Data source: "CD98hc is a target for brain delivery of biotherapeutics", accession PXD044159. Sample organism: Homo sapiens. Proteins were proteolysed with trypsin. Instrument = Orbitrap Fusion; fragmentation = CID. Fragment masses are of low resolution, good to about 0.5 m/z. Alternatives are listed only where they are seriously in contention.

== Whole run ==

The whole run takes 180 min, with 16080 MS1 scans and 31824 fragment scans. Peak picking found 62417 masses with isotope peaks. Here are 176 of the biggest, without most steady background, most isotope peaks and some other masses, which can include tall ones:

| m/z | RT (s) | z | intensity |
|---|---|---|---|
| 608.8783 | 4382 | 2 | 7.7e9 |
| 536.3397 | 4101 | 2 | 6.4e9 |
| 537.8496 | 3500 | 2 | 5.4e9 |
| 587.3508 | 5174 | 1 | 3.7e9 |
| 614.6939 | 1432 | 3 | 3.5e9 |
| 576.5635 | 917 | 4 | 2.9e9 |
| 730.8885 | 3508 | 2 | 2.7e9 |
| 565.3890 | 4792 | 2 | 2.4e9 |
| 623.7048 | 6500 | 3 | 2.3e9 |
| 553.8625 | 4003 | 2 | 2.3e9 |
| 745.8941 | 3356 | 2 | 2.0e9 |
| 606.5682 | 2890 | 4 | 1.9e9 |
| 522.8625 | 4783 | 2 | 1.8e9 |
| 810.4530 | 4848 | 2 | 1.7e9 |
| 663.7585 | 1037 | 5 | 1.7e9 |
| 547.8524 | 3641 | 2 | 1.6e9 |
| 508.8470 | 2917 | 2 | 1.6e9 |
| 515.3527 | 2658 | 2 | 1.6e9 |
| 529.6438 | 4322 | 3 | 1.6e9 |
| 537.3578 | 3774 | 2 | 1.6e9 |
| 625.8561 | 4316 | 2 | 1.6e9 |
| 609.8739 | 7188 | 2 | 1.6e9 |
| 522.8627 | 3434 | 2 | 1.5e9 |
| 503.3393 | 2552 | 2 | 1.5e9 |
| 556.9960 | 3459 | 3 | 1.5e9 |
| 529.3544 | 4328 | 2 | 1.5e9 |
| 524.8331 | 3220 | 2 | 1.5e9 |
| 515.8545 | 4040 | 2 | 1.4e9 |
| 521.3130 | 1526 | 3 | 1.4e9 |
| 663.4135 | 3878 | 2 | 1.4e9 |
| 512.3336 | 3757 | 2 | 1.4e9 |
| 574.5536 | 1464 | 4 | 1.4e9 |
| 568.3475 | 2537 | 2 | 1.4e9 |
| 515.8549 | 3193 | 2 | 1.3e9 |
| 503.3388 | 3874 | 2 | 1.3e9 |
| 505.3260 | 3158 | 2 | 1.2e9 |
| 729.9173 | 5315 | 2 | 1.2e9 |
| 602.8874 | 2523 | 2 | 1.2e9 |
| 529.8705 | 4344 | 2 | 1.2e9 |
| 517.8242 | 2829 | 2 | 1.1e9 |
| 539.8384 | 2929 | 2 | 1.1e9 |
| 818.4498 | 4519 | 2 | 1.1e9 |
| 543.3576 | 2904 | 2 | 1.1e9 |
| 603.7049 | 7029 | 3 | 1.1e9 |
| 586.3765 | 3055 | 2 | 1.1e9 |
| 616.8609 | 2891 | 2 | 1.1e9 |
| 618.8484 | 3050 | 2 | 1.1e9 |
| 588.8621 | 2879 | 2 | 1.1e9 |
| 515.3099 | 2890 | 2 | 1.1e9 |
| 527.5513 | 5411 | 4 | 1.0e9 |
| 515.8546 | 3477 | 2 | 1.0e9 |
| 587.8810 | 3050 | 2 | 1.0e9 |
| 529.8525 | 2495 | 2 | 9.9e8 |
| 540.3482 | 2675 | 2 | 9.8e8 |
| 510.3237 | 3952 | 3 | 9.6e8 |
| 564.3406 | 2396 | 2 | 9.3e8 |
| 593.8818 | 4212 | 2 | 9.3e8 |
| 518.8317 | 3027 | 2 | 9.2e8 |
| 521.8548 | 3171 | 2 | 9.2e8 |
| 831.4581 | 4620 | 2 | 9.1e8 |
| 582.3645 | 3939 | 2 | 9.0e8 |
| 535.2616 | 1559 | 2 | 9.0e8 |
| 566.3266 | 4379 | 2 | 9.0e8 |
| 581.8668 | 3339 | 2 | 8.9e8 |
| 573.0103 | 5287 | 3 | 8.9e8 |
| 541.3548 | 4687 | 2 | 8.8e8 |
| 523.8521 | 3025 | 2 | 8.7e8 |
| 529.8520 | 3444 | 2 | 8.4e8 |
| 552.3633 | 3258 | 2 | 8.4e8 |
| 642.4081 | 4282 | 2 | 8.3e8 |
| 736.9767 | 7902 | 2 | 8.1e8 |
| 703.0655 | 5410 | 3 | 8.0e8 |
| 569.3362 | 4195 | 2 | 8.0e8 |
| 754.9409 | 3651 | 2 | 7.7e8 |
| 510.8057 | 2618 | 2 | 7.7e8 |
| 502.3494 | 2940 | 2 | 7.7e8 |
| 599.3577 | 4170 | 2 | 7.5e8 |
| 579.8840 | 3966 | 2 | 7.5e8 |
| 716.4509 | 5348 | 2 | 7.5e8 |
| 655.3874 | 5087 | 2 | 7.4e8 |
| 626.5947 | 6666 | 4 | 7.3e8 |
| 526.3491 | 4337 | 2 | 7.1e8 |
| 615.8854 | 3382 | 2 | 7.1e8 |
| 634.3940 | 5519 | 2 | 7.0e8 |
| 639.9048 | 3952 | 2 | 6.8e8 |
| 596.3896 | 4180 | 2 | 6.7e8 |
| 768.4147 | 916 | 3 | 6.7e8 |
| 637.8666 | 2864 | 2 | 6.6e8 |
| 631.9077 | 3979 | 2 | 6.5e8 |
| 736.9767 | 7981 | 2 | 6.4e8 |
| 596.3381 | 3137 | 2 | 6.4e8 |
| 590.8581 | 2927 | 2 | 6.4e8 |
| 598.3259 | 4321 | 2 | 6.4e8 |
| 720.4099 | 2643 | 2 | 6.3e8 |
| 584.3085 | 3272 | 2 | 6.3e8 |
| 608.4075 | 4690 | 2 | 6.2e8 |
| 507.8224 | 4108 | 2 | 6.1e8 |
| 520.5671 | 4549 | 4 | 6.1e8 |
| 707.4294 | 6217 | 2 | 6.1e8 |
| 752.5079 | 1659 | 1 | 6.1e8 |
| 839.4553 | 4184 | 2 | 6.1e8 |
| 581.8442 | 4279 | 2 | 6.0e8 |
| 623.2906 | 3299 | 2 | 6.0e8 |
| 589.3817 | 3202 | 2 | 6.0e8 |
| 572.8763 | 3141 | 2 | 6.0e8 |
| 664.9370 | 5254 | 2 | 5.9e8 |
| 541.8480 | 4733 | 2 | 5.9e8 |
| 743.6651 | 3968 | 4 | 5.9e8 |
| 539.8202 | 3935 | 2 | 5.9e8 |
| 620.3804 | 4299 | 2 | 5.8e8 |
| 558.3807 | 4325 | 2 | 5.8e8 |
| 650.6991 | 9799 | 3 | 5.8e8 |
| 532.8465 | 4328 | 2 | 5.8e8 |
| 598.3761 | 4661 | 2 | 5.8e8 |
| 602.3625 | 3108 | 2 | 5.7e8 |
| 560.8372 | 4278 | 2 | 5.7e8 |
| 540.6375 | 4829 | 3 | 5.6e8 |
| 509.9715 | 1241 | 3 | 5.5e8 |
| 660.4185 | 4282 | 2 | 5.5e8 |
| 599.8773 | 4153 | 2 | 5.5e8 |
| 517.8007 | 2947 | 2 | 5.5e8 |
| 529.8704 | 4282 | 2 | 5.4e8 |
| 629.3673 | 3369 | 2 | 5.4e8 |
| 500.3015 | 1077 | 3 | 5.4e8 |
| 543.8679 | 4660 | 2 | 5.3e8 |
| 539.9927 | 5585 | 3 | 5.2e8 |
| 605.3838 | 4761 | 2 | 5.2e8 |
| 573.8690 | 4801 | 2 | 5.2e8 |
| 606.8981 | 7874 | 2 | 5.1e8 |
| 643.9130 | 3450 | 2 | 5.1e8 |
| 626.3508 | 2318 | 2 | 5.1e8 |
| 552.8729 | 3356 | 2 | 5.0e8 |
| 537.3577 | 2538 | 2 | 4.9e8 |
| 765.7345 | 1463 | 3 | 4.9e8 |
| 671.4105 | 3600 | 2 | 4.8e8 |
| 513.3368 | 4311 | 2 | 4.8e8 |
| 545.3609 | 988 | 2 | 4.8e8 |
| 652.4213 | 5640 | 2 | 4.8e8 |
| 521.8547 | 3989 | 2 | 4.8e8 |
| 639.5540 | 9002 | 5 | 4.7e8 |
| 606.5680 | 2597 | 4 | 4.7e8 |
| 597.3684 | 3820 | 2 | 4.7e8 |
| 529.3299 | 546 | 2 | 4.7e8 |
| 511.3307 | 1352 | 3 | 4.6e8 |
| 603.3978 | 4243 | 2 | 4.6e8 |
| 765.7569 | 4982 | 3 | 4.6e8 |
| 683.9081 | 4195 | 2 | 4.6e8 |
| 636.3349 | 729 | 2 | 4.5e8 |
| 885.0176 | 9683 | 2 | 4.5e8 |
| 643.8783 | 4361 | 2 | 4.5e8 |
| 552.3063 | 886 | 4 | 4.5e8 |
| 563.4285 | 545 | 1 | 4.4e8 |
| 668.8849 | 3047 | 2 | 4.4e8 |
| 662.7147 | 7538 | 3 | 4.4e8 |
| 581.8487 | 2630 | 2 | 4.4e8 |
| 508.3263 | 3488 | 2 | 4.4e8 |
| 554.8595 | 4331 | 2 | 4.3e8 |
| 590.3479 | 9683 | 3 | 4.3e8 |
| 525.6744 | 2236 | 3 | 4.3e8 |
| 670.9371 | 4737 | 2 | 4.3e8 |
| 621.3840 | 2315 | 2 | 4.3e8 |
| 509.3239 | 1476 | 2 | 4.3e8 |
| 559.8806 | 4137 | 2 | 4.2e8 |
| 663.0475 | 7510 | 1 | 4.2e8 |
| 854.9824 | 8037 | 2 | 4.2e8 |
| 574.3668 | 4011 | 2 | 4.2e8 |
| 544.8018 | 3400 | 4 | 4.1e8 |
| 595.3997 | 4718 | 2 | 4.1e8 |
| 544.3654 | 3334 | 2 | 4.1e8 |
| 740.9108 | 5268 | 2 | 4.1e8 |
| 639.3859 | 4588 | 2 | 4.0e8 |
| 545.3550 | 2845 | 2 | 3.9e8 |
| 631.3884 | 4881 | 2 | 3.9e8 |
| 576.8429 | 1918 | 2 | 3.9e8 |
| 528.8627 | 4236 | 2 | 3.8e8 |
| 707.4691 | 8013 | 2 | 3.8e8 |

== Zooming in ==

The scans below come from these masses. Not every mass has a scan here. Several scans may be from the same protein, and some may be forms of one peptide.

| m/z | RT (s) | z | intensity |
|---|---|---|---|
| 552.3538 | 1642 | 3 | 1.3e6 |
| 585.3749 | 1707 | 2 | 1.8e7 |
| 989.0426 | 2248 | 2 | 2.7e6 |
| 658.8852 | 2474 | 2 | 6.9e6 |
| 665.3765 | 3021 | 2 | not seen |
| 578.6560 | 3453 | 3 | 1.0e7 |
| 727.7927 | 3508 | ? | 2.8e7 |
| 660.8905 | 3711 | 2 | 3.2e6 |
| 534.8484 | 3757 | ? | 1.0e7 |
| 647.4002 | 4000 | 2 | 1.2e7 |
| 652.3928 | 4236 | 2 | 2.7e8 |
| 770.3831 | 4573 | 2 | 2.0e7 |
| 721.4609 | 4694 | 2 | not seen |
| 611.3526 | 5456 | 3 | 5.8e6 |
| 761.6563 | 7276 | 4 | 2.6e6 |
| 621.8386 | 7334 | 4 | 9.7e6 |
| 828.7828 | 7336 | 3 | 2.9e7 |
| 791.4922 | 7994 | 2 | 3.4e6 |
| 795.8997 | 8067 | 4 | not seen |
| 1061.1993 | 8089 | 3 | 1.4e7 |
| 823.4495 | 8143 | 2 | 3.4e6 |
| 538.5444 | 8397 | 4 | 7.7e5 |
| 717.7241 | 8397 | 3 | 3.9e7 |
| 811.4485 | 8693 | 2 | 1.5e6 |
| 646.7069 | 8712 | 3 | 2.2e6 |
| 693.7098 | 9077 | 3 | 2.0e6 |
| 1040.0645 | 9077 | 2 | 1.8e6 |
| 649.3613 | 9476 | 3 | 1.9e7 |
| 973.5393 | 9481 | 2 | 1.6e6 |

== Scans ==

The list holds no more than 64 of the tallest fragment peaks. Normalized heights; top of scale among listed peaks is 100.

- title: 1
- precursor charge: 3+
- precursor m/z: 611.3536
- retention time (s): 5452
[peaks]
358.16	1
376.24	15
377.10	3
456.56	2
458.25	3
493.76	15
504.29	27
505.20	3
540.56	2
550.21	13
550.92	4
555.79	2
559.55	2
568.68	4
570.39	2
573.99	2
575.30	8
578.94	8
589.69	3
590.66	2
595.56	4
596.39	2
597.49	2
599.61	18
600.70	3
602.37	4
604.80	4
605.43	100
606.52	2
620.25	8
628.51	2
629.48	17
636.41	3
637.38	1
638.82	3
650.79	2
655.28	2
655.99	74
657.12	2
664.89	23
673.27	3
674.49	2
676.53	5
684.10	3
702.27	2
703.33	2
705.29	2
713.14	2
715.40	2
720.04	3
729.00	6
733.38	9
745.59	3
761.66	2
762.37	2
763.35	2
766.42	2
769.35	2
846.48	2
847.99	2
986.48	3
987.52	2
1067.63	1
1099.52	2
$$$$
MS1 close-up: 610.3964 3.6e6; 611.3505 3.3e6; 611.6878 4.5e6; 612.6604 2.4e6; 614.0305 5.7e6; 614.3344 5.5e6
Explained peaks:
ion	m/z
y1 +K[+229.1629]	376.24
y2 +Q	504.29
y3 +A	575.30
y4 +T	676.53
y5 +G	733.38
y6 +L	846.48
b3 +[+229.1629]-VC[+57.0215]L	602.37
b4 +A	673.27
b6^2+ +QN	458.25
b7 +A	986.48
b7^2+	493.76
b8 +L	1099.52
b8^2+	550.21
b9^2+ +G	578.94
b10^2+ +T	629.48
b11^2+ +A	664.89
b12^2+ +Q	729.00
y5-H2O	715.40
b11-H2O^2+	655.99
parent-H2O^3+	605.43
y1 13C	377.10
y2 13C	505.20
b7 13C	987.52
Proposed sequence: [+229.1629]-VC[+57.0215]LAQNALGTAQK[+229.1629]
Chance of being right: 0.99
Runners-up: none close

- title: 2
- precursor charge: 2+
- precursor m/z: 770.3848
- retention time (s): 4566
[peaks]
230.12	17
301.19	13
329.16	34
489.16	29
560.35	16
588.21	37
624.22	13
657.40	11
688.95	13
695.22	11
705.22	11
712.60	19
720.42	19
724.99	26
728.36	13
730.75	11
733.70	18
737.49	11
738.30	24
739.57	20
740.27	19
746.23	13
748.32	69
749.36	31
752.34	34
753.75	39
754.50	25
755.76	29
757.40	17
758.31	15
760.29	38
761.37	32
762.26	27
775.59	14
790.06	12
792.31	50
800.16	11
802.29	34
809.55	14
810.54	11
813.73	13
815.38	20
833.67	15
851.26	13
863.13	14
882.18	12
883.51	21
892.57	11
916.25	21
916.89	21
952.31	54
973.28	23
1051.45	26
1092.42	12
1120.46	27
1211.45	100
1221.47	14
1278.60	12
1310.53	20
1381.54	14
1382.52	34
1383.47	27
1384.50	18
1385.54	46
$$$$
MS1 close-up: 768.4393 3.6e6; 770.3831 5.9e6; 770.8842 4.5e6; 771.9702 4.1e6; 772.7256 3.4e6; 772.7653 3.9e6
Explained peaks:
ion	m/z
y6	624.22
y7 +A	695.22
y8 +P	792.31
y9 +C[+57.0215]	952.31
y10 +V	1051.45
y11 +C[+57.0215]	1211.45
b1 +[+229.1629]-V	329.16
b2 +C[+57.0215]	489.16
b3 +V	588.21
b4 +C[+57.0215]	748.32
b6 +PA	916.25
b7 +G	973.28
b8 +F	1120.46
b9 +T	1221.47
b10 +G	1278.60
a1	301.19
a3	560.35
a8	1092.42
b4 13C	749.36
Proposed sequence: [+229.1629]-VC[+57.0215]VC[+57.0215]PAGFTGSR
Chance of being right: 0.99
Runners-up: none close

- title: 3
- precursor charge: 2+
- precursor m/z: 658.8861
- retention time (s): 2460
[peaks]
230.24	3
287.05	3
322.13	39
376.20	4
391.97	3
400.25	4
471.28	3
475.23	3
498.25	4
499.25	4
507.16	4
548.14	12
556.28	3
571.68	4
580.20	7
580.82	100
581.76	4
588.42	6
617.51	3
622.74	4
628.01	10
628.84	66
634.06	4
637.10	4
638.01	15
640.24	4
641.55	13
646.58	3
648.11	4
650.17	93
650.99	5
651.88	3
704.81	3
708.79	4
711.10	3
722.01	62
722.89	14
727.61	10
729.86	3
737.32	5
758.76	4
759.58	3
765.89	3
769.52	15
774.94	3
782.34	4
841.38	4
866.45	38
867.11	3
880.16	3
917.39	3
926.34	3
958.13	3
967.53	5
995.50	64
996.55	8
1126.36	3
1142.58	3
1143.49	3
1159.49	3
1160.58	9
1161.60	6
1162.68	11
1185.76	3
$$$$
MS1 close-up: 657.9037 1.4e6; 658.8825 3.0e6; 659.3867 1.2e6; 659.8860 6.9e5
Explained peaks:
ion	m/z
y2 +FR	322.13
y4 +PE	548.14
y8	917.39
b1 +[+229.1629]-G	287.05
b2 +L	400.25
b3 +V	499.25
b4 +G	556.28
b6 +GR	769.52
b7 +P	866.45
b8 +E	995.50
b9 +F	1142.58
a3	471.28
a8	967.53
parent-H2O^2+	650.17
b8 13C	996.55
Proposed sequence: [+229.1629]-GLVGGRPEFR
Chance of being right: 0.99
Runners-up: none close

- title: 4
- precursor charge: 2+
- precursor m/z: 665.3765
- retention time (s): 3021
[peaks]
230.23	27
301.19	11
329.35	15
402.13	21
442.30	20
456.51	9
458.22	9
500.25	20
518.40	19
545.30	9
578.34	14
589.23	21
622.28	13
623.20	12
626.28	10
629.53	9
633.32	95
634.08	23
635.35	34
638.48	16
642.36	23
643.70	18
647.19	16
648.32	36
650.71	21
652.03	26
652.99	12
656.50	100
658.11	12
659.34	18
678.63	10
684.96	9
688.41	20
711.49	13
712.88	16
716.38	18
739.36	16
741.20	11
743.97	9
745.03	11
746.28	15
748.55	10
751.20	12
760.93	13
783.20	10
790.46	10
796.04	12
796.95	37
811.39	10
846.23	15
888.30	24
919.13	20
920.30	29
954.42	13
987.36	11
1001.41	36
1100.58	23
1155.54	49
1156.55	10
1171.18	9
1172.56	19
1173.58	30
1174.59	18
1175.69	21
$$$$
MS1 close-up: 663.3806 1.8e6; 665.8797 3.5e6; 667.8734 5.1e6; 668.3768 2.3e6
Explained peaks:
ion	m/z
y6	642.36
y7 +V	741.20
y8 +F	888.30
y9 +L	1001.41
b1 +[+229.1629]-V	329.35
b2 +L	442.30
b3 +F	589.23
b4 +V	688.41
b9	1155.54
a1	301.19
parent-H2O^2+	656.50
b9 13C	1156.55
Proposed sequence: [+229.1629]-VLFVHSGADR
Chance of being right: 0.99
Runners-up: none close

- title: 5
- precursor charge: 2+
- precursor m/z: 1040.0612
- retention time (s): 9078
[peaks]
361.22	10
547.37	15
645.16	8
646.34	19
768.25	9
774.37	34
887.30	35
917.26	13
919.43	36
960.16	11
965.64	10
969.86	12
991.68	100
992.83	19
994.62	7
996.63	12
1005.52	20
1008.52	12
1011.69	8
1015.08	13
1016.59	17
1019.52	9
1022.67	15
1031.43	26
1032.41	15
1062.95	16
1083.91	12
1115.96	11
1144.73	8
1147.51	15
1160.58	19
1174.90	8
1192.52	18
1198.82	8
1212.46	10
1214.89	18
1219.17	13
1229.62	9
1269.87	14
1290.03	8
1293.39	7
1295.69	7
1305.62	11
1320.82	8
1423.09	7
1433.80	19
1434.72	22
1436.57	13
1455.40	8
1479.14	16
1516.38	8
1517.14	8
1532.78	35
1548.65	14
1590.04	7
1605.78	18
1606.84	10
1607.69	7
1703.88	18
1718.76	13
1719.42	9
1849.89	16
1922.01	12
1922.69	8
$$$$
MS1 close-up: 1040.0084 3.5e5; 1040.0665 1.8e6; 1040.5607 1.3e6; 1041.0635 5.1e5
Explained peaks:
ion	m/z
y3 +GNK[+229.1629]	547.37
y4 +V	646.34
y6 +C[+57.0215]I	919.43
y8 +C[+57.0215]L	1192.52
y9 +I	1305.62
y10 +E	1434.72
y11 +N	1548.65
y12 +G	1605.78
y13 +L	1718.76
b1 +[+229.1629]-M	361.22
b4 +LGN	645.16
b5 +E	774.37
b6 +I	887.30
b8 +C[+57.0215]L	1160.58
b9 +C[+57.0215]	1320.82
b10 +I	1433.80
b11 +V	1532.78
b12 +G	1590.04
b13 +N	1703.88
a7	1019.52
y12 13C	1606.84
Proposed sequence: [+229.1629]-MLGNEIC[+57.0215]LC[+57.0215]IVGNK[+229.1629]
Chance of being right: 0.99
Runners-up: none close

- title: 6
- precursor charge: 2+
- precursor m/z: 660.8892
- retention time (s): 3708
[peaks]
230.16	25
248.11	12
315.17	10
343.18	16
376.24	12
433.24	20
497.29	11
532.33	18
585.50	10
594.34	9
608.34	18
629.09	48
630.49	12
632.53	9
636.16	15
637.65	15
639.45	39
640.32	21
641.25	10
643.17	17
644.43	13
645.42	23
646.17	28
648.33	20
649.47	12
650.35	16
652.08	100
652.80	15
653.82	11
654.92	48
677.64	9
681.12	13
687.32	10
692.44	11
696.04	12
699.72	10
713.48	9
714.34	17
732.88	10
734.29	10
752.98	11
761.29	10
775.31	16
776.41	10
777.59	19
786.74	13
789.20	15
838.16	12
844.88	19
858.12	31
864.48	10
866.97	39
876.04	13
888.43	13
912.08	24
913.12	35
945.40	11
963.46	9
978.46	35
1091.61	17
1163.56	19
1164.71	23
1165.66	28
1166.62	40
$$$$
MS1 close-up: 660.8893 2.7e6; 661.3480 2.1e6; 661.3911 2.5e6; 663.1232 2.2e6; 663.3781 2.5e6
Explained peaks:
ion	m/z
y1 +K[+229.1629]	376.24
y2 +G	433.24
y3 +V	532.33
y5 +NM	777.59
y6 +S	864.48
y7 +N	978.46
b1 +[+229.1629]-L	343.18
b5	789.20
b6 +V	888.43
b7 +G	945.40
a1	315.17
parent-H2O^2+	652.08
Proposed sequence: [+229.1629]-LNSNMVGK[+229.1629]
Chance of being right: 0.98
Runners-up: none close

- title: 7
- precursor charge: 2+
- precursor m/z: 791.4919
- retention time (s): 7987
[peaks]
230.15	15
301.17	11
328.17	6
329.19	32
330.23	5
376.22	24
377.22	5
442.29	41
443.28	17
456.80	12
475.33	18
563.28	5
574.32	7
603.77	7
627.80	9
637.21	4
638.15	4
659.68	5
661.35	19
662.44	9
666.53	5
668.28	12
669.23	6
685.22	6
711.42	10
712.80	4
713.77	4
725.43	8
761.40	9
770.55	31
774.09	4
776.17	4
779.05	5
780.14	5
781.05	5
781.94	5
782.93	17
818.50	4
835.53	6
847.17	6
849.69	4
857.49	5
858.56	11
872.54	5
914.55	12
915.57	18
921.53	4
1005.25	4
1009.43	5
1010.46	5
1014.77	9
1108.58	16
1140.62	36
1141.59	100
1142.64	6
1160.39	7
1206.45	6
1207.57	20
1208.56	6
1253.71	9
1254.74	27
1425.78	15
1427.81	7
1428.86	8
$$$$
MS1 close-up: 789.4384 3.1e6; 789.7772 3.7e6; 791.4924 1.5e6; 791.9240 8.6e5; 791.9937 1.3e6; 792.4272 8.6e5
Explained peaks:
ion	m/z
y1 +K[+229.1629]	376.22
y2 +V	475.33
y3 +W	661.35
y5 +PV	857.49
y6 +G	914.55
y8 +PE	1140.62
y9 +L	1253.71
y9^2+	627.80
b1 +[+229.1629]-V	329.19
b2 +L	442.29
b4 +PE	668.28
b5 +G	725.43
b7 +PV	921.53
a1	301.17
y1 13C	377.22
y3 13C	662.44
b4 13C	669.23
Proposed sequence: [+229.1629]-VLPEGPVWVK[+229.1629]
Chance of being right: 0.99
Runners-up: none close

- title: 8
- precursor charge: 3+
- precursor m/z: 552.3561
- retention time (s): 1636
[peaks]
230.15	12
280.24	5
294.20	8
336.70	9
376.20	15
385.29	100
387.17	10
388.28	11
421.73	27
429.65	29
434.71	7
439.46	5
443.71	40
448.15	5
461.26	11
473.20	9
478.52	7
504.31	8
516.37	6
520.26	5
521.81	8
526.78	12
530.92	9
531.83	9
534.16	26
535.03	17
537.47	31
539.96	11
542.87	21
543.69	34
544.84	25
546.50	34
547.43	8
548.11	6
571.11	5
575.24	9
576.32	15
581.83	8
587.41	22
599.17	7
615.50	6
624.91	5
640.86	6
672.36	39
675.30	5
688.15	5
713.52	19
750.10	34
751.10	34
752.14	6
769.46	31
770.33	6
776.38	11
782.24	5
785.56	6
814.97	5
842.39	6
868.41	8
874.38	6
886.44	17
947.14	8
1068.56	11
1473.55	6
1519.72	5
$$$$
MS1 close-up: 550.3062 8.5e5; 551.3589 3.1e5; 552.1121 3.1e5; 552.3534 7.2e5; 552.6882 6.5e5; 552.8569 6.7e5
Explained peaks:
ion	m/z
y1 +K[+229.1629]	376.20
y2 +Q	504.31
y3 +A	575.24
y4 +P	672.36
y4^2+	336.70
y5 +P	769.46
y5^2+	385.29
y8 +PTT	1068.56
b1 +[+229.1629]-K[+229.1629]	587.41
b1^2+	294.20
b3 +PT	785.56
b4 +T	886.44
b4^2+	443.71
b7^2+ +PPA	576.32
b8^2+ +Q	640.86
b4-H2O	868.41
b4-H2O^2+	434.71
b6-H2O^2+	531.83
parent-H2O^3+	546.50
y5 13C	770.33
Proposed sequence: [+229.1629]-K[+229.1629]PTTPPAQK[+229.1629]
Chance of being right: 0.99
Runners-up: none close

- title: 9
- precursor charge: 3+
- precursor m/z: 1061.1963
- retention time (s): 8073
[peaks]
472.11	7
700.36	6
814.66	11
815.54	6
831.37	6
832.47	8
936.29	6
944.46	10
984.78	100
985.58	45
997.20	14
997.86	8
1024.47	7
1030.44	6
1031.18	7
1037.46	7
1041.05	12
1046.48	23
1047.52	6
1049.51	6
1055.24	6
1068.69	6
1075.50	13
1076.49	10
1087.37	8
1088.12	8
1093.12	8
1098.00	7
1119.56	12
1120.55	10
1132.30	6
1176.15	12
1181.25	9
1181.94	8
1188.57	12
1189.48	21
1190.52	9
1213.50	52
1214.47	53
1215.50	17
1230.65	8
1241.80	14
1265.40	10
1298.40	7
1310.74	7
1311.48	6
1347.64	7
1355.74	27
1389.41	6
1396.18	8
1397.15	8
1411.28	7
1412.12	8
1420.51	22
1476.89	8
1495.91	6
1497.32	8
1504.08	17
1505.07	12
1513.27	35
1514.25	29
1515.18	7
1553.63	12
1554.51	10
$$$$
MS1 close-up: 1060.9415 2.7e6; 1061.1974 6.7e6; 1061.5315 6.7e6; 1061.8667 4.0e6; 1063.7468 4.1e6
Explained peaks:
ion	m/z
y11	1214.47
y18^2+	997.86
y20^2+ +ML	1119.56
y21^2+ +L	1176.15
y22^2+ +M	1241.80
y24^2+ +NN	1355.74
y25^2+ +E	1420.51
b2 +[+229.1629]-LE	472.11
b4 +NN	700.36
b5 +M	831.37
b6 +L	944.46
b7 +M	1075.50
b8 +L	1188.57
b12^2+	814.66
b15^2+ +PQD	984.78
b23^2+	1396.18
b25^2+ +TN[+0.9840]	1504.08
y12-H2O	1311.48
y25-H2O^2+	1411.28
parent-H2O^3+	1055.24
b7 13C	1076.49
y11 13C	1215.50
Proposed sequence: [+229.1629]-LENNMLMLPSVRPQDAGTYVC[+57.0215]TATN[+0.9840]R
Chance of being right: 0.55
Runners-up: [+229.1629]-LENNMLMLPSVRPQ[+0.9840]DAGTYVC[+57.0215]TATNR (0.30)

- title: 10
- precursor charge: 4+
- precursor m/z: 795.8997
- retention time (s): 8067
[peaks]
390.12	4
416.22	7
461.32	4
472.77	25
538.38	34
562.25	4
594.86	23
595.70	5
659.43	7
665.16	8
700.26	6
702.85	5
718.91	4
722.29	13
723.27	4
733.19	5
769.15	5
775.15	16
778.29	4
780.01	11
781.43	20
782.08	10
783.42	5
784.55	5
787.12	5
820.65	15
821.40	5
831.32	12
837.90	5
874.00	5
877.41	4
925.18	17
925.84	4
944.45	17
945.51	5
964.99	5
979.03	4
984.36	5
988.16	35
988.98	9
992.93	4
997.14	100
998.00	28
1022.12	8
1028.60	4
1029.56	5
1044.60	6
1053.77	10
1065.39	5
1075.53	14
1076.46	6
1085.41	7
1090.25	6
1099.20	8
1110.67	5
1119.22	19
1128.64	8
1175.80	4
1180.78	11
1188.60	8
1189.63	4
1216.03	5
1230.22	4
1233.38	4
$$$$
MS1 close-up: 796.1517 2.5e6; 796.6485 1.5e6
Explained peaks:
ion	m/z
y3 +TNR	390.12
y4 +A	461.32
y5 +T	562.25
y6 +C[+57.0215]	722.29
y7 +V	821.40
y9 +TY	1085.41
y18^2+	997.14
y19^2+ +L	1053.77
y20^2+ +M	1119.22
y21^2+ +L	1175.80
b4	700.26
b5 +M	831.32
b6 +L	944.45
b6^2+	472.77
b7 +M	1075.53
b7^2+	538.38
b8 +L	1188.60
b8^2+	594.86
b18^2+	1099.20
b19^2+ +Y	1180.78
b20^2+ +V	1230.22
y18-H2O^2+	988.16
y6 13C	723.27
b6 13C	945.51
b7 13C	1076.46
b8 13C	1189.63
Proposed sequence: [+229.1629]-LENNMLMLPSVRPQDAGTYVC[+57.0215]TATNR
Chance of being right: 0.99
Runners-up: none close

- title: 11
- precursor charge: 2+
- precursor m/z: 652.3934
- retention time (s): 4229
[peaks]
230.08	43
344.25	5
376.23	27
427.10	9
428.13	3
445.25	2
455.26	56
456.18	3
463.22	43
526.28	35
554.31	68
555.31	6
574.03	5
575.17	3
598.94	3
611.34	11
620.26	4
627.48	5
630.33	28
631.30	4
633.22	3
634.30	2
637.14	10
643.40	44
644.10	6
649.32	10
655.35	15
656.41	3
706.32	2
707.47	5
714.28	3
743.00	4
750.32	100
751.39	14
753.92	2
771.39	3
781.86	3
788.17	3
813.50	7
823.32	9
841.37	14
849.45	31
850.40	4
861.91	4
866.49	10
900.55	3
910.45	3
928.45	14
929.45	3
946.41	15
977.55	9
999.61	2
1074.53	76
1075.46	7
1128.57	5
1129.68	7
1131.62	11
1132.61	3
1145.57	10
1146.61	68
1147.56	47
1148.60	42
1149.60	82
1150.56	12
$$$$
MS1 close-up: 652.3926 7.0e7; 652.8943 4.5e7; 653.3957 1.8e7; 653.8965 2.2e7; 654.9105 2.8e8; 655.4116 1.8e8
Explained peaks:
ion	m/z
y1 +K[+229.1629]	376.23
y2 +S	463.22
y3 +W	649.32
y4 +T	750.32
y5 +V	849.45
y6 +Q	977.55
b2 +[+229.1629]-PQ	455.26
b3 +V	554.31
b4 +T	655.35
b5 +W	841.37
b6 +S	928.45
y2-H2O	445.25
b5-H2O	823.32
b6-H2O	910.45
a2	427.10
a3	526.28
a5	813.50
a6	900.55
parent-H2O^2+	643.40
b2 13C	456.18
b3 13C	555.31
b4 13C	656.41
y4 13C	751.39
y5 13C	850.40
b6 13C	929.45
Proposed sequence: [+229.1629]-PQVTWSK[+229.1629]
Chance of being right: 0.99
Runners-up: none close

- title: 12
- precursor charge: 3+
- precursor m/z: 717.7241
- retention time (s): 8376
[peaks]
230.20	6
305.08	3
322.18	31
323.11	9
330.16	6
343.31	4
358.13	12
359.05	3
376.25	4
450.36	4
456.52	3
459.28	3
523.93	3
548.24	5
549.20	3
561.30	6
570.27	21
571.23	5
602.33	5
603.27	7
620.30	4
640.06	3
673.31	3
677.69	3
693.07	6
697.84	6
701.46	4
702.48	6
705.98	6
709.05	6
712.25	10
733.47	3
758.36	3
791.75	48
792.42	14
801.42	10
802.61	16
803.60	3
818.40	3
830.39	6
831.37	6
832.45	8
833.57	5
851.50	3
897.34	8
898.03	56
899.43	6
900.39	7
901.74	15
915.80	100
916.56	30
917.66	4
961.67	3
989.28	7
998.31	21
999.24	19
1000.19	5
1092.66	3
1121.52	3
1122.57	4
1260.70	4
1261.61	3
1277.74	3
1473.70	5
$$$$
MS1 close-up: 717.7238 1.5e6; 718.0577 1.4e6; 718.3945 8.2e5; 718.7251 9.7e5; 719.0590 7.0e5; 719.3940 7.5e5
Relative to scan 3, the neutral mass is about 834.39 Da heavier. Shared peaks include that scan's y2 and y4. Shifted by that mass: scan 3's b1 to 1121.52 (b8 here).
Explained peaks:
ion	m/z
y2 +FR	322.18
y4 +PE	548.24
y7 +GGR	818.40
y14^2+	791.75
y16^2+ +PD	897.34
b1 +[+229.1629]-Q	358.13
b3 +PD	570.27
b5 +FI	830.39
b8 +SFG	1121.52
b8^2+	561.30
b13^2+	802.61
b15^2+ +PE	915.80
b16^2+ +F	989.28
y2-NH3	305.08
y7-NH3	801.42
a1	330.16
b1 13C	359.05
b3 13C	571.23
Proposed sequence: [+229.1629]-QPDFISFGLVGGRPEFR
Chance of being right: 0.99
Runners-up: none close

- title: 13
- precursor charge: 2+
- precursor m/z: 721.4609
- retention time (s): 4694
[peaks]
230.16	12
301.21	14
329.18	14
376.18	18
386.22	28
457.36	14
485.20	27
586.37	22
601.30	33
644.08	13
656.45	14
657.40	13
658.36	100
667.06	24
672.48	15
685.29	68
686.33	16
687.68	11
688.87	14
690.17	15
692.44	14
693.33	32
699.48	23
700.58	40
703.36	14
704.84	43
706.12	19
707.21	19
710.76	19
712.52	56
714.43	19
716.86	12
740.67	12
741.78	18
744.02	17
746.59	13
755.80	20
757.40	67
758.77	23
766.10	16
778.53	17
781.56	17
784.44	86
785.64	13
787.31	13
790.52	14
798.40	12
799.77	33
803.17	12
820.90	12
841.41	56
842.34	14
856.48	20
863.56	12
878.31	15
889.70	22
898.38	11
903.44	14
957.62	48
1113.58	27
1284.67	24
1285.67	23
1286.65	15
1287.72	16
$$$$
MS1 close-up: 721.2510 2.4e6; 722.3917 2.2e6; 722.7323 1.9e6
Explained peaks:
ion	m/z
y1 +K[+229.1629]	376.18
y3 +PQ	601.30
y4 +G	658.36
y5 +V	757.40
y6 +V	856.48
y7 +T	957.62
y9 +GV	1113.58
b1 +[+229.1629]-V	329.18
b2 +G	386.22
b3 +V	485.20
b4 +T	586.37
b5 +V	685.29
b6 +V	784.44
b7 +G	841.41
a1	301.21
a3	457.36
parent-H2O^2+	712.52
b5 13C	686.33
b6 13C	785.64
b7 13C	842.34
Proposed sequence: [+229.1629]-VGVTVVGPQK[+229.1629]
Chance of being right: 0.99
Runners-up: none close

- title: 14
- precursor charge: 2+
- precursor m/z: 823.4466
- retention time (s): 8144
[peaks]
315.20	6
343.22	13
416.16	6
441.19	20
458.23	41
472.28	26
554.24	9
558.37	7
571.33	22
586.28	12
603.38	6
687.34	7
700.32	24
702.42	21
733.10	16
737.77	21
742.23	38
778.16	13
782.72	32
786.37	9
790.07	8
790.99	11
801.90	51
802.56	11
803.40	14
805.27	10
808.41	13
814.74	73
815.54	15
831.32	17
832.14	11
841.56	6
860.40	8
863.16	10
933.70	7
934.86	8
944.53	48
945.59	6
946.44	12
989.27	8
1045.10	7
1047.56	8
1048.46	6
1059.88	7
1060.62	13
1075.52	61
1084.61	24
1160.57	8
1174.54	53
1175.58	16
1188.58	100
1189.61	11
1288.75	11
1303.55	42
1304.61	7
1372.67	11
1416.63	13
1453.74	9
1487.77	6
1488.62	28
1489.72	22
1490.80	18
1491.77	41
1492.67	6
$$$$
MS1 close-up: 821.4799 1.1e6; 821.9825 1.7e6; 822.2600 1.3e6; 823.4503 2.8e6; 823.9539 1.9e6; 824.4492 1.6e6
Against scan 10, this peptide measures about 1534.69 Da lighter. Shared peaks include scan 10's b4, b5, b6, b7 and b8.
Explained peaks:
ion	m/z
y4	458.23
y5 +L	571.33
y6 +M	702.42
y8 +ML	946.44
y9 +N	1060.62
y10 +N	1174.54
y11 +E	1303.55
b1 +[+229.1629]-L	343.22
b2 +E	472.28
b3 +N	586.28
b4 +N	700.32
b5 +M	831.32
b6 +L	944.53
b7 +M	1075.52
b8 +L	1188.58
b10 +PS	1372.67
y4-NH3	441.19
y5-NH3	554.24
b11-H2O	1453.74
a1	315.20
a3	558.37
a5	803.40
a7	1047.56
a8	1160.57
parent-H2O^2+	814.74
b5 13C	832.14
b6 13C	945.59
y10 13C	1175.58
b8 13C	1189.61
y11 13C	1304.61
Proposed sequence: [+229.1629]-LENNMLMLPSVR
Chance of being right: 0.90
Runners-up: none close

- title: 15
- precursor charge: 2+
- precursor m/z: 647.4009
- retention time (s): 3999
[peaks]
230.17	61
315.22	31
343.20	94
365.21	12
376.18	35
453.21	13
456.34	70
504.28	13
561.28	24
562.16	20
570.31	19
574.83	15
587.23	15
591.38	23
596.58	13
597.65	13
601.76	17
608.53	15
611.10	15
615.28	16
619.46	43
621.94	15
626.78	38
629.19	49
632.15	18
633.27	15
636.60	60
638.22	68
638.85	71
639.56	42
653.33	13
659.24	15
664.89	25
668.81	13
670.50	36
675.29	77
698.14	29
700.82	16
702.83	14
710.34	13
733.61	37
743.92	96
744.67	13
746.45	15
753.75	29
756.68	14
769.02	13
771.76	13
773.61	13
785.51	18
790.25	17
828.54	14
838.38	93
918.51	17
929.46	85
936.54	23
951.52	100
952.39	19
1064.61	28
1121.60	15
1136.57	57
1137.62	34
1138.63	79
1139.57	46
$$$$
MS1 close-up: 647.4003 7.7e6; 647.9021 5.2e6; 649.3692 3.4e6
Explained peaks:
ion	m/z
y1 +K[+229.1629]	376.18
y2 +Q	504.28
y3 +G	561.28
y4 +N	675.29
y5 +Y	838.38
y6 +L	951.52
b1 +[+229.1629]-L	343.20
b2 +L	456.34
b3 +Y	619.46
b4 +N	733.61
b5 +G	790.25
b6 +Q	918.51
a1	315.22
a3	591.38
parent-H2O^2+	638.22
y6 13C	952.39
Proposed sequence: [+229.1629]-LLYNGQK[+229.1629]
Chance of being right: 0.99
Runners-up: none close

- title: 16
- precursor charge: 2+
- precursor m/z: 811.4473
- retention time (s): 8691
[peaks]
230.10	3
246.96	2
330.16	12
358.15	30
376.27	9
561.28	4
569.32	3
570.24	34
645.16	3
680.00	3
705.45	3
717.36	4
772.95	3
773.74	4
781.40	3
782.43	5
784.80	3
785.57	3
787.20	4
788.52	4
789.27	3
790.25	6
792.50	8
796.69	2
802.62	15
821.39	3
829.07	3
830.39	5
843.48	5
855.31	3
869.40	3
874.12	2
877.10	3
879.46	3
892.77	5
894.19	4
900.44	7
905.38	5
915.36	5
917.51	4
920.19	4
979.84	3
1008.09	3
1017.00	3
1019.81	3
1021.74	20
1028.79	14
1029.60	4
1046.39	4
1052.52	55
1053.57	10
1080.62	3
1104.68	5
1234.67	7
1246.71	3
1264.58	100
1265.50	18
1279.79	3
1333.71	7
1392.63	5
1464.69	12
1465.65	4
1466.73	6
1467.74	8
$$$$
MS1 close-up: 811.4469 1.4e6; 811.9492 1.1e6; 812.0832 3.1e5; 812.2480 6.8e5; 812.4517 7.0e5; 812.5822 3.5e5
Against scan 12, the neutral mass is about 529.27 Da lighter. The peaks in common include scan 12's b1, b3 and b5.
Explained peaks:
ion	m/z
y7	705.45
y8 +S	792.50
y9 +I	905.38
y10 +F	1052.52
y12 +PD	1264.58
b1 +[+229.1629]-Q	358.15
b3 +PD	570.24
b4 +F	717.36
b5 +I	830.39
b6 +S	917.51
b9 +FGL	1234.67
b10 +V	1333.71
b6-NH3	900.44
a1	330.16
parent-H2O^2+	802.62
y10 13C	1053.57
y12 13C	1265.50
Proposed sequence: [+229.1629]-QPDFISFGLVGGR
Chance of being right: 0.99
Runners-up: none close

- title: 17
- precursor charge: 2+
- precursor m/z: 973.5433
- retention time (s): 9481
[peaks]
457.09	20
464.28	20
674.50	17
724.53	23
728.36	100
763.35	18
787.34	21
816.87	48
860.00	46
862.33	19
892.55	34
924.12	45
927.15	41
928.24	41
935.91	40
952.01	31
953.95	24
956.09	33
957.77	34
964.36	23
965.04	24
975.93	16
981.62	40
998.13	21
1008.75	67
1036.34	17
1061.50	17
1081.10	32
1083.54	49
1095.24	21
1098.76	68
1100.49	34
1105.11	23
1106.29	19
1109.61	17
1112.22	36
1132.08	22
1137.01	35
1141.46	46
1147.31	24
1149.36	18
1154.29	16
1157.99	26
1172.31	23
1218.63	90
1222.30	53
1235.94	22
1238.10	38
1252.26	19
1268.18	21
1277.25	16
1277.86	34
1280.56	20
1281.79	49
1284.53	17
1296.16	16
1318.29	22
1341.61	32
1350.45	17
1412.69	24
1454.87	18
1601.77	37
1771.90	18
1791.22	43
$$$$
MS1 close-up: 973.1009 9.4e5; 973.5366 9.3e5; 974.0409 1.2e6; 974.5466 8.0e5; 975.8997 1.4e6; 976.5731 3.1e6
Explained peaks:
ion	m/z
y6	728.36
y10	1141.46
y12 +SL	1341.61
y13 +I	1454.87
y14 +F	1601.77
b6	862.33
b9 +LQD	1218.63
b11 +GH	1412.69
b12^2+ +L	763.35
b14 +VF	1771.90
b5-H2O	787.34
a2	464.28
parent-H2O^2+	964.36
Proposed sequence: [+229.1629]-DFISLGLQDGHLVFR
Chance of being right: 0.99
Runners-up: none close

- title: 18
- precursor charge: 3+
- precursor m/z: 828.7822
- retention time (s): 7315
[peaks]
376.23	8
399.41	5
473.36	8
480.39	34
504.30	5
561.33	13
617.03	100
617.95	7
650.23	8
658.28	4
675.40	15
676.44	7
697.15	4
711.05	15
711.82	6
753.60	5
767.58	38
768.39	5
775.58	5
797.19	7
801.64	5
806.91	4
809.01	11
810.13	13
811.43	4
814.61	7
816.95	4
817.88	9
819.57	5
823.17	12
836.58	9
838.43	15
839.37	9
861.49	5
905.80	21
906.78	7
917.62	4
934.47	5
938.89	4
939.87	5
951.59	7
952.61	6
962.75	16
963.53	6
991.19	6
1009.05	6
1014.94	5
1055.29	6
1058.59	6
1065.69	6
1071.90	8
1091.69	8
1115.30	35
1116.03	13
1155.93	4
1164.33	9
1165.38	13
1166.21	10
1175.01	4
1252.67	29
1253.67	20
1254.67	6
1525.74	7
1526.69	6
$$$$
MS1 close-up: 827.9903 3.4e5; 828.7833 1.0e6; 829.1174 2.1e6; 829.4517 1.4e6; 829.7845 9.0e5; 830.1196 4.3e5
Relative to scan 15, this peptide measures about 1190.54 Da heavier. Recurring here: that scan's y1, y2, y3, y4, y5 and y6.
Explained peaks:
ion	m/z
y1 +K[+229.1629]	376.23
y2 +Q	504.30
y3 +G	561.33
y4 +N	675.40
y5 +Y	838.43
y6 +L	951.59
y9 +GML	1252.67
y12 +SAD	1525.74
b6^2+	480.39
b9^2+ +SAD	617.03
b12^2+ +GML	767.58
b14^2+ +LY	905.80
b15^2+ +N	962.75
b16^2+ +G	991.19
b17^2+ +Q	1055.29
y4-NH3	658.28
y6-NH3	934.47
b11^2+ or y11-H2O^2+	711.05
y4 13C	676.44
y5 13C	839.37
y6 13C	952.61
y9 13C	1253.67
y12 13C	1526.69
Proposed sequence: [+229.1629]-ITFRPDSADGMLLYNGQK[+229.1629]
Chance of being right: 0.99
Runners-up: none close

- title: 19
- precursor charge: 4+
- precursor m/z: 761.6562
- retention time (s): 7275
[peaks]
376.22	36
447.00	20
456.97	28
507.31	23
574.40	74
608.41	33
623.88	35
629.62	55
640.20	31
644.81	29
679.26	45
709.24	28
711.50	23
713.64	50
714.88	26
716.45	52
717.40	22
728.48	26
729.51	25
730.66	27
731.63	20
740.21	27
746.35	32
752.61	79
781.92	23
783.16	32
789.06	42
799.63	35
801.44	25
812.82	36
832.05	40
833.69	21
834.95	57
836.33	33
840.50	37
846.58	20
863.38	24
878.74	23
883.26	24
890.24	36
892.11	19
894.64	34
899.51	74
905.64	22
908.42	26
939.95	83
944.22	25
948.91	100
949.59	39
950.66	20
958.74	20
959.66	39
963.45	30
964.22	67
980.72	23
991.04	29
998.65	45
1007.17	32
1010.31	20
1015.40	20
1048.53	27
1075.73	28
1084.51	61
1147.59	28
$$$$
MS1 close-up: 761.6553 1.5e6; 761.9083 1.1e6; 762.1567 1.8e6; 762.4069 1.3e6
Explained peaks:
ion	m/z
y1 +K[+229.1629]	376.22
y2 +M	507.31
y3 +T	608.41
y4 +A	679.26
y6 +SQ	894.64
y13^2+	799.63
y14^2+ +A	834.95
y15^2+ +E	899.51
y16^2+ +V	948.91
y17^2+ +V	998.65
b6	716.45
b7 +F	863.38
b9 +GQ	1048.53
b10 +V	1147.59
b16^2+	878.74
b18^2+ +GL	963.45
b19^2+ +S	1007.17
b20^2+ +H	1075.73
b6 13C	717.40
Proposed sequence: [+229.1629]-TLGSGAFGQVVEATAHGLSHSQATMK[+229.1629]
Chance of being right: 0.99
Runners-up: none close

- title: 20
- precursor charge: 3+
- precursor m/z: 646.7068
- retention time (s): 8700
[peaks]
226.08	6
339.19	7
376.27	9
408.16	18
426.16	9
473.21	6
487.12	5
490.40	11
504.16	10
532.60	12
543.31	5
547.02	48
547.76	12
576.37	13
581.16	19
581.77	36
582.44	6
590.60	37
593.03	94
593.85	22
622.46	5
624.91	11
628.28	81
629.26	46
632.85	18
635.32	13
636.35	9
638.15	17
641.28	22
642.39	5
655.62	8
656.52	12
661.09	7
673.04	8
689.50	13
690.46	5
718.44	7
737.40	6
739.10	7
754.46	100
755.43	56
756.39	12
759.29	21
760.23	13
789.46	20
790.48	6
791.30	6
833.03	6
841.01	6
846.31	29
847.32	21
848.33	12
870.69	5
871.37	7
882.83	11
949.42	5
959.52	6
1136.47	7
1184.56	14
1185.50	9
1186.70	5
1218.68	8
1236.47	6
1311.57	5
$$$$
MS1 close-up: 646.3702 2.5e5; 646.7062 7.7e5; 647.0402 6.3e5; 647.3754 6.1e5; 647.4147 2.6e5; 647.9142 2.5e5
Explained peaks:
ion	m/z
y5	628.28
y6 +M	759.29
y7 +S	846.31
y8 +I	959.52
y10 +PQ	1184.56
y10^2+	593.03
b4	641.28
b5 +L	754.46
b7^2+ +PQ	490.40
b8^2+ +I	547.02
b9^2+ +S	590.60
b13^2+	833.03
b14^2+ +V	882.83
y14-H2O^2+	789.46
b5-NH3	737.40
b9-H2O^2+	581.77
b4 13C	642.39
b5 13C	755.43
y6 13C	760.23
y10 13C	1185.50
Proposed sequence: [+229.1629]-LVQALPQISMPQEVR
Chance of being right: 0.90
Runners-up: none close

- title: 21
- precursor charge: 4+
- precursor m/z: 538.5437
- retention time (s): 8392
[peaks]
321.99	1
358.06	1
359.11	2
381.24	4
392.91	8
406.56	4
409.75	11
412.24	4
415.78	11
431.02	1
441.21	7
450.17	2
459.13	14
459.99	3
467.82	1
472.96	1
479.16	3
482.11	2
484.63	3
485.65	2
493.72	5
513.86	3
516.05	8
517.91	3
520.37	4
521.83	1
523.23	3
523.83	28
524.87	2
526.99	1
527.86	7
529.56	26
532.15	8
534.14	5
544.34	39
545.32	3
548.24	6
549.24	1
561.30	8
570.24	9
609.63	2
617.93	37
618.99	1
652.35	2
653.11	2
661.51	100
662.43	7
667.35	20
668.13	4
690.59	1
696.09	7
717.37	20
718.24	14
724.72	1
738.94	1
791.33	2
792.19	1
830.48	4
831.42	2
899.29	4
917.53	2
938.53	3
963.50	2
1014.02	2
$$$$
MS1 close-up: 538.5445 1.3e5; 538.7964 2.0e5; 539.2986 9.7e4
The same neutral mass as scan 12, in a different charge state and at about the same time. The peaks in common include that scan's b3, b5, b8^2+ and y4.
Explained peaks:
ion	m/z
y4	548.24
y6^2+ +GR	381.24
y7^2+ +G	409.75
y9^2+ +LV	516.05
y10^2+ +G	544.34
y12^2+ +SF	661.51
b3 +[+229.1629]-QPD	570.24
b4 +F	717.37
b5 +I	830.48
b5^2+	415.78
b8^2+ +SFG	561.30
b10^2+ +LV	667.35
b11^2+ +G	696.09
y8^2+ or b6^2+	459.13
y11^2+ or b9^2+	617.93
y4 13C	549.24
b5 13C	831.42
Proposed sequence: [+229.1629]-QPDFISFGLVGGRPEFR
Chance of being right: 0.99
Runners-up: none close

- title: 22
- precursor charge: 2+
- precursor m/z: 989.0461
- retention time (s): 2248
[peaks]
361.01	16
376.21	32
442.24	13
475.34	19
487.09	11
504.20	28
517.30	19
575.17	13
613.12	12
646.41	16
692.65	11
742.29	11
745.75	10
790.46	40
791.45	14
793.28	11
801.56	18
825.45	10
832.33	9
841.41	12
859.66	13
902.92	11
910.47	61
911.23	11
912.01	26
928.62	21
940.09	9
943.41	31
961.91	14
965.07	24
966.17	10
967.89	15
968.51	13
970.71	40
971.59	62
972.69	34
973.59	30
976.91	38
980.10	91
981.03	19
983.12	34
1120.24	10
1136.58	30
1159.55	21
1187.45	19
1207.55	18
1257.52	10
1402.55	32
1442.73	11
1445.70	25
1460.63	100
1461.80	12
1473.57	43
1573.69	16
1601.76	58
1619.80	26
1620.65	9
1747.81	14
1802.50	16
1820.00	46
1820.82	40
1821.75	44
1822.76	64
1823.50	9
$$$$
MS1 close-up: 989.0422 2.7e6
Explained peaks:
ion	m/z
y1 +K[+229.1629]	376.21
y2 +Q	504.20
y3 +A	575.17
y5 +SQ	790.46
y8 +C[+57.0215]SV	1136.58
y9 +A	1207.55
y12 +PGV	1460.63
b1 +[+229.1629]-M	361.01
b2 +R	517.30
b6	841.41
b9 +C[+57.0215]SV	1187.45
b11 +SQ	1402.55
b12 +A	1473.57
b13 +Q	1601.76
b13^2+	801.56
y12-H2O	1442.73
b10-NH3	1257.52
a5	742.29
a9	1159.55
a12	1445.70
parent-H2O^2+	980.10
y5 13C	791.45
y12 13C	1461.80
Proposed sequence: [+229.1629]-MRPGVAC[+57.0215]SVSQAQK[+229.1629]
Chance of being right: 0.99
Runners-up: none close

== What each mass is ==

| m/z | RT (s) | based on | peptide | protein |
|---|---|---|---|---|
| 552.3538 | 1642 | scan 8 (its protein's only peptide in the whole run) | [+229.1629]-K[+229.1629]PTTPPAQK[+229.1629] | ZFP64 (rests on one peptide) |
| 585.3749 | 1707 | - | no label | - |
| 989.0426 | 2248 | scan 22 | [+229.1629]-MRPGVAC[+57.0215]SVSQAQK[+229.1629] | RPL9 |
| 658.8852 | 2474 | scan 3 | [+229.1629]-GLVGGRPEFR | HSPG2 |
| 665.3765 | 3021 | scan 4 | [+229.1629]-VLFVHSGADR | CSPG4 |
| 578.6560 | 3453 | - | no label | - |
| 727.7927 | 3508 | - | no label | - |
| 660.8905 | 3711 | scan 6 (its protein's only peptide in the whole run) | [+229.1629]-LNSNMVGK[+229.1629] | GABRG1 (or a close relative) (rests on one peptide) |
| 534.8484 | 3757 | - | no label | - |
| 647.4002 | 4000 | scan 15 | [+229.1629]-LLYNGQK[+229.1629] | HSPG2 (or a close relative) |
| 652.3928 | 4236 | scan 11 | [+229.1629]-PQVTWSK[+229.1629] | HSPG2 |
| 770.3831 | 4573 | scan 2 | [+229.1629]-VC[+57.0215]VC[+57.0215]PAGFTGSR | HSPG2 |
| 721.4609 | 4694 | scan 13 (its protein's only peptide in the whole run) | [+229.1629]-VGVTVVGPQK[+229.1629] | EPHA3 (rests on one peptide) |
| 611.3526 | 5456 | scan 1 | [+229.1629]-VC[+57.0215]LAQNALGTAQK[+229.1629] | HSPG2 |
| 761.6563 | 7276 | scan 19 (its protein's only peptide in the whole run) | [+229.1629]-TLGSGAFGQVVEATAHGLSHSQATMK[+229.1629] | PDGFRB (rests on one peptide) |
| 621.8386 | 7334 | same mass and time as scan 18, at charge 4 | [+229.1629]-ITFRPDSADGMLLYNGQK[+229.1629] | HSPG2 |
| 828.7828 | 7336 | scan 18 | [+229.1629]-ITFRPDSADGMLLYNGQK[+229.1629] | HSPG2 |
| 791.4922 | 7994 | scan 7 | [+229.1629]-VLPEGPVWVK[+229.1629] | HSPG2 |
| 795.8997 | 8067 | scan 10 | [+229.1629]-LENNMLMLPSVRPQDAGTYVC[+57.0215]TATNR | HSPG2 |
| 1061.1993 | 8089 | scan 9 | [+229.1629]-LENNMLMLPSVRPQDAGTYVC[+57.0215]TATN[+0.9840]R (site uncertain) | HSPG2 |
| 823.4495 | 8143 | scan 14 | [+229.1629]-LENNMLMLPSVR | HSPG2 |
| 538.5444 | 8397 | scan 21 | [+229.1629]-QPDFISFGLVGGRPEFR | HSPG2 |
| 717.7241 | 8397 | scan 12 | [+229.1629]-QPDFISFGLVGGRPEFR | HSPG2 |
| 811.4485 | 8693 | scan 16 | [+229.1629]-QPDFISFGLVGGR | HSPG2 |
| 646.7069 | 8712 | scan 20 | [+229.1629]-LVQALPQISMPQEVR | HSPG2 |
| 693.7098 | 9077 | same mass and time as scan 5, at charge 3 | [+229.1629]-MLGNEIC[+57.0215]LC[+57.0215]IVGNK[+229.1629] | RAB21 |
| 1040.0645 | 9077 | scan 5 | [+229.1629]-MLGNEIC[+57.0215]LC[+57.0215]IVGNK[+229.1629] | RAB21 |
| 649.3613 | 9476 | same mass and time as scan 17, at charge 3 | [+229.1629]-DFISLGLQDGHLVFR | HSPG2 |
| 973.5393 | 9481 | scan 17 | [+229.1629]-DFISLGLQDGHLVFR | HSPG2 |

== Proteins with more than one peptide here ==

- Scans 1, 2, 3, 7, 9, 10, 11, 12, 14, 15, 16, 17, 18, 20 and 21: 13 peptides of Basement membrane-specific heparan sulfate proteoglycan core protein (HSPG2, P98160). These scans cover residues 3116-3125, 3184-3196, 3518-3524, 3571-3585, 3621-3646, 3690-3707, 3720-3736, 3868-3879 and 4258-4272 of its 4391 residues. 1 of the peptides could also come from a close relative.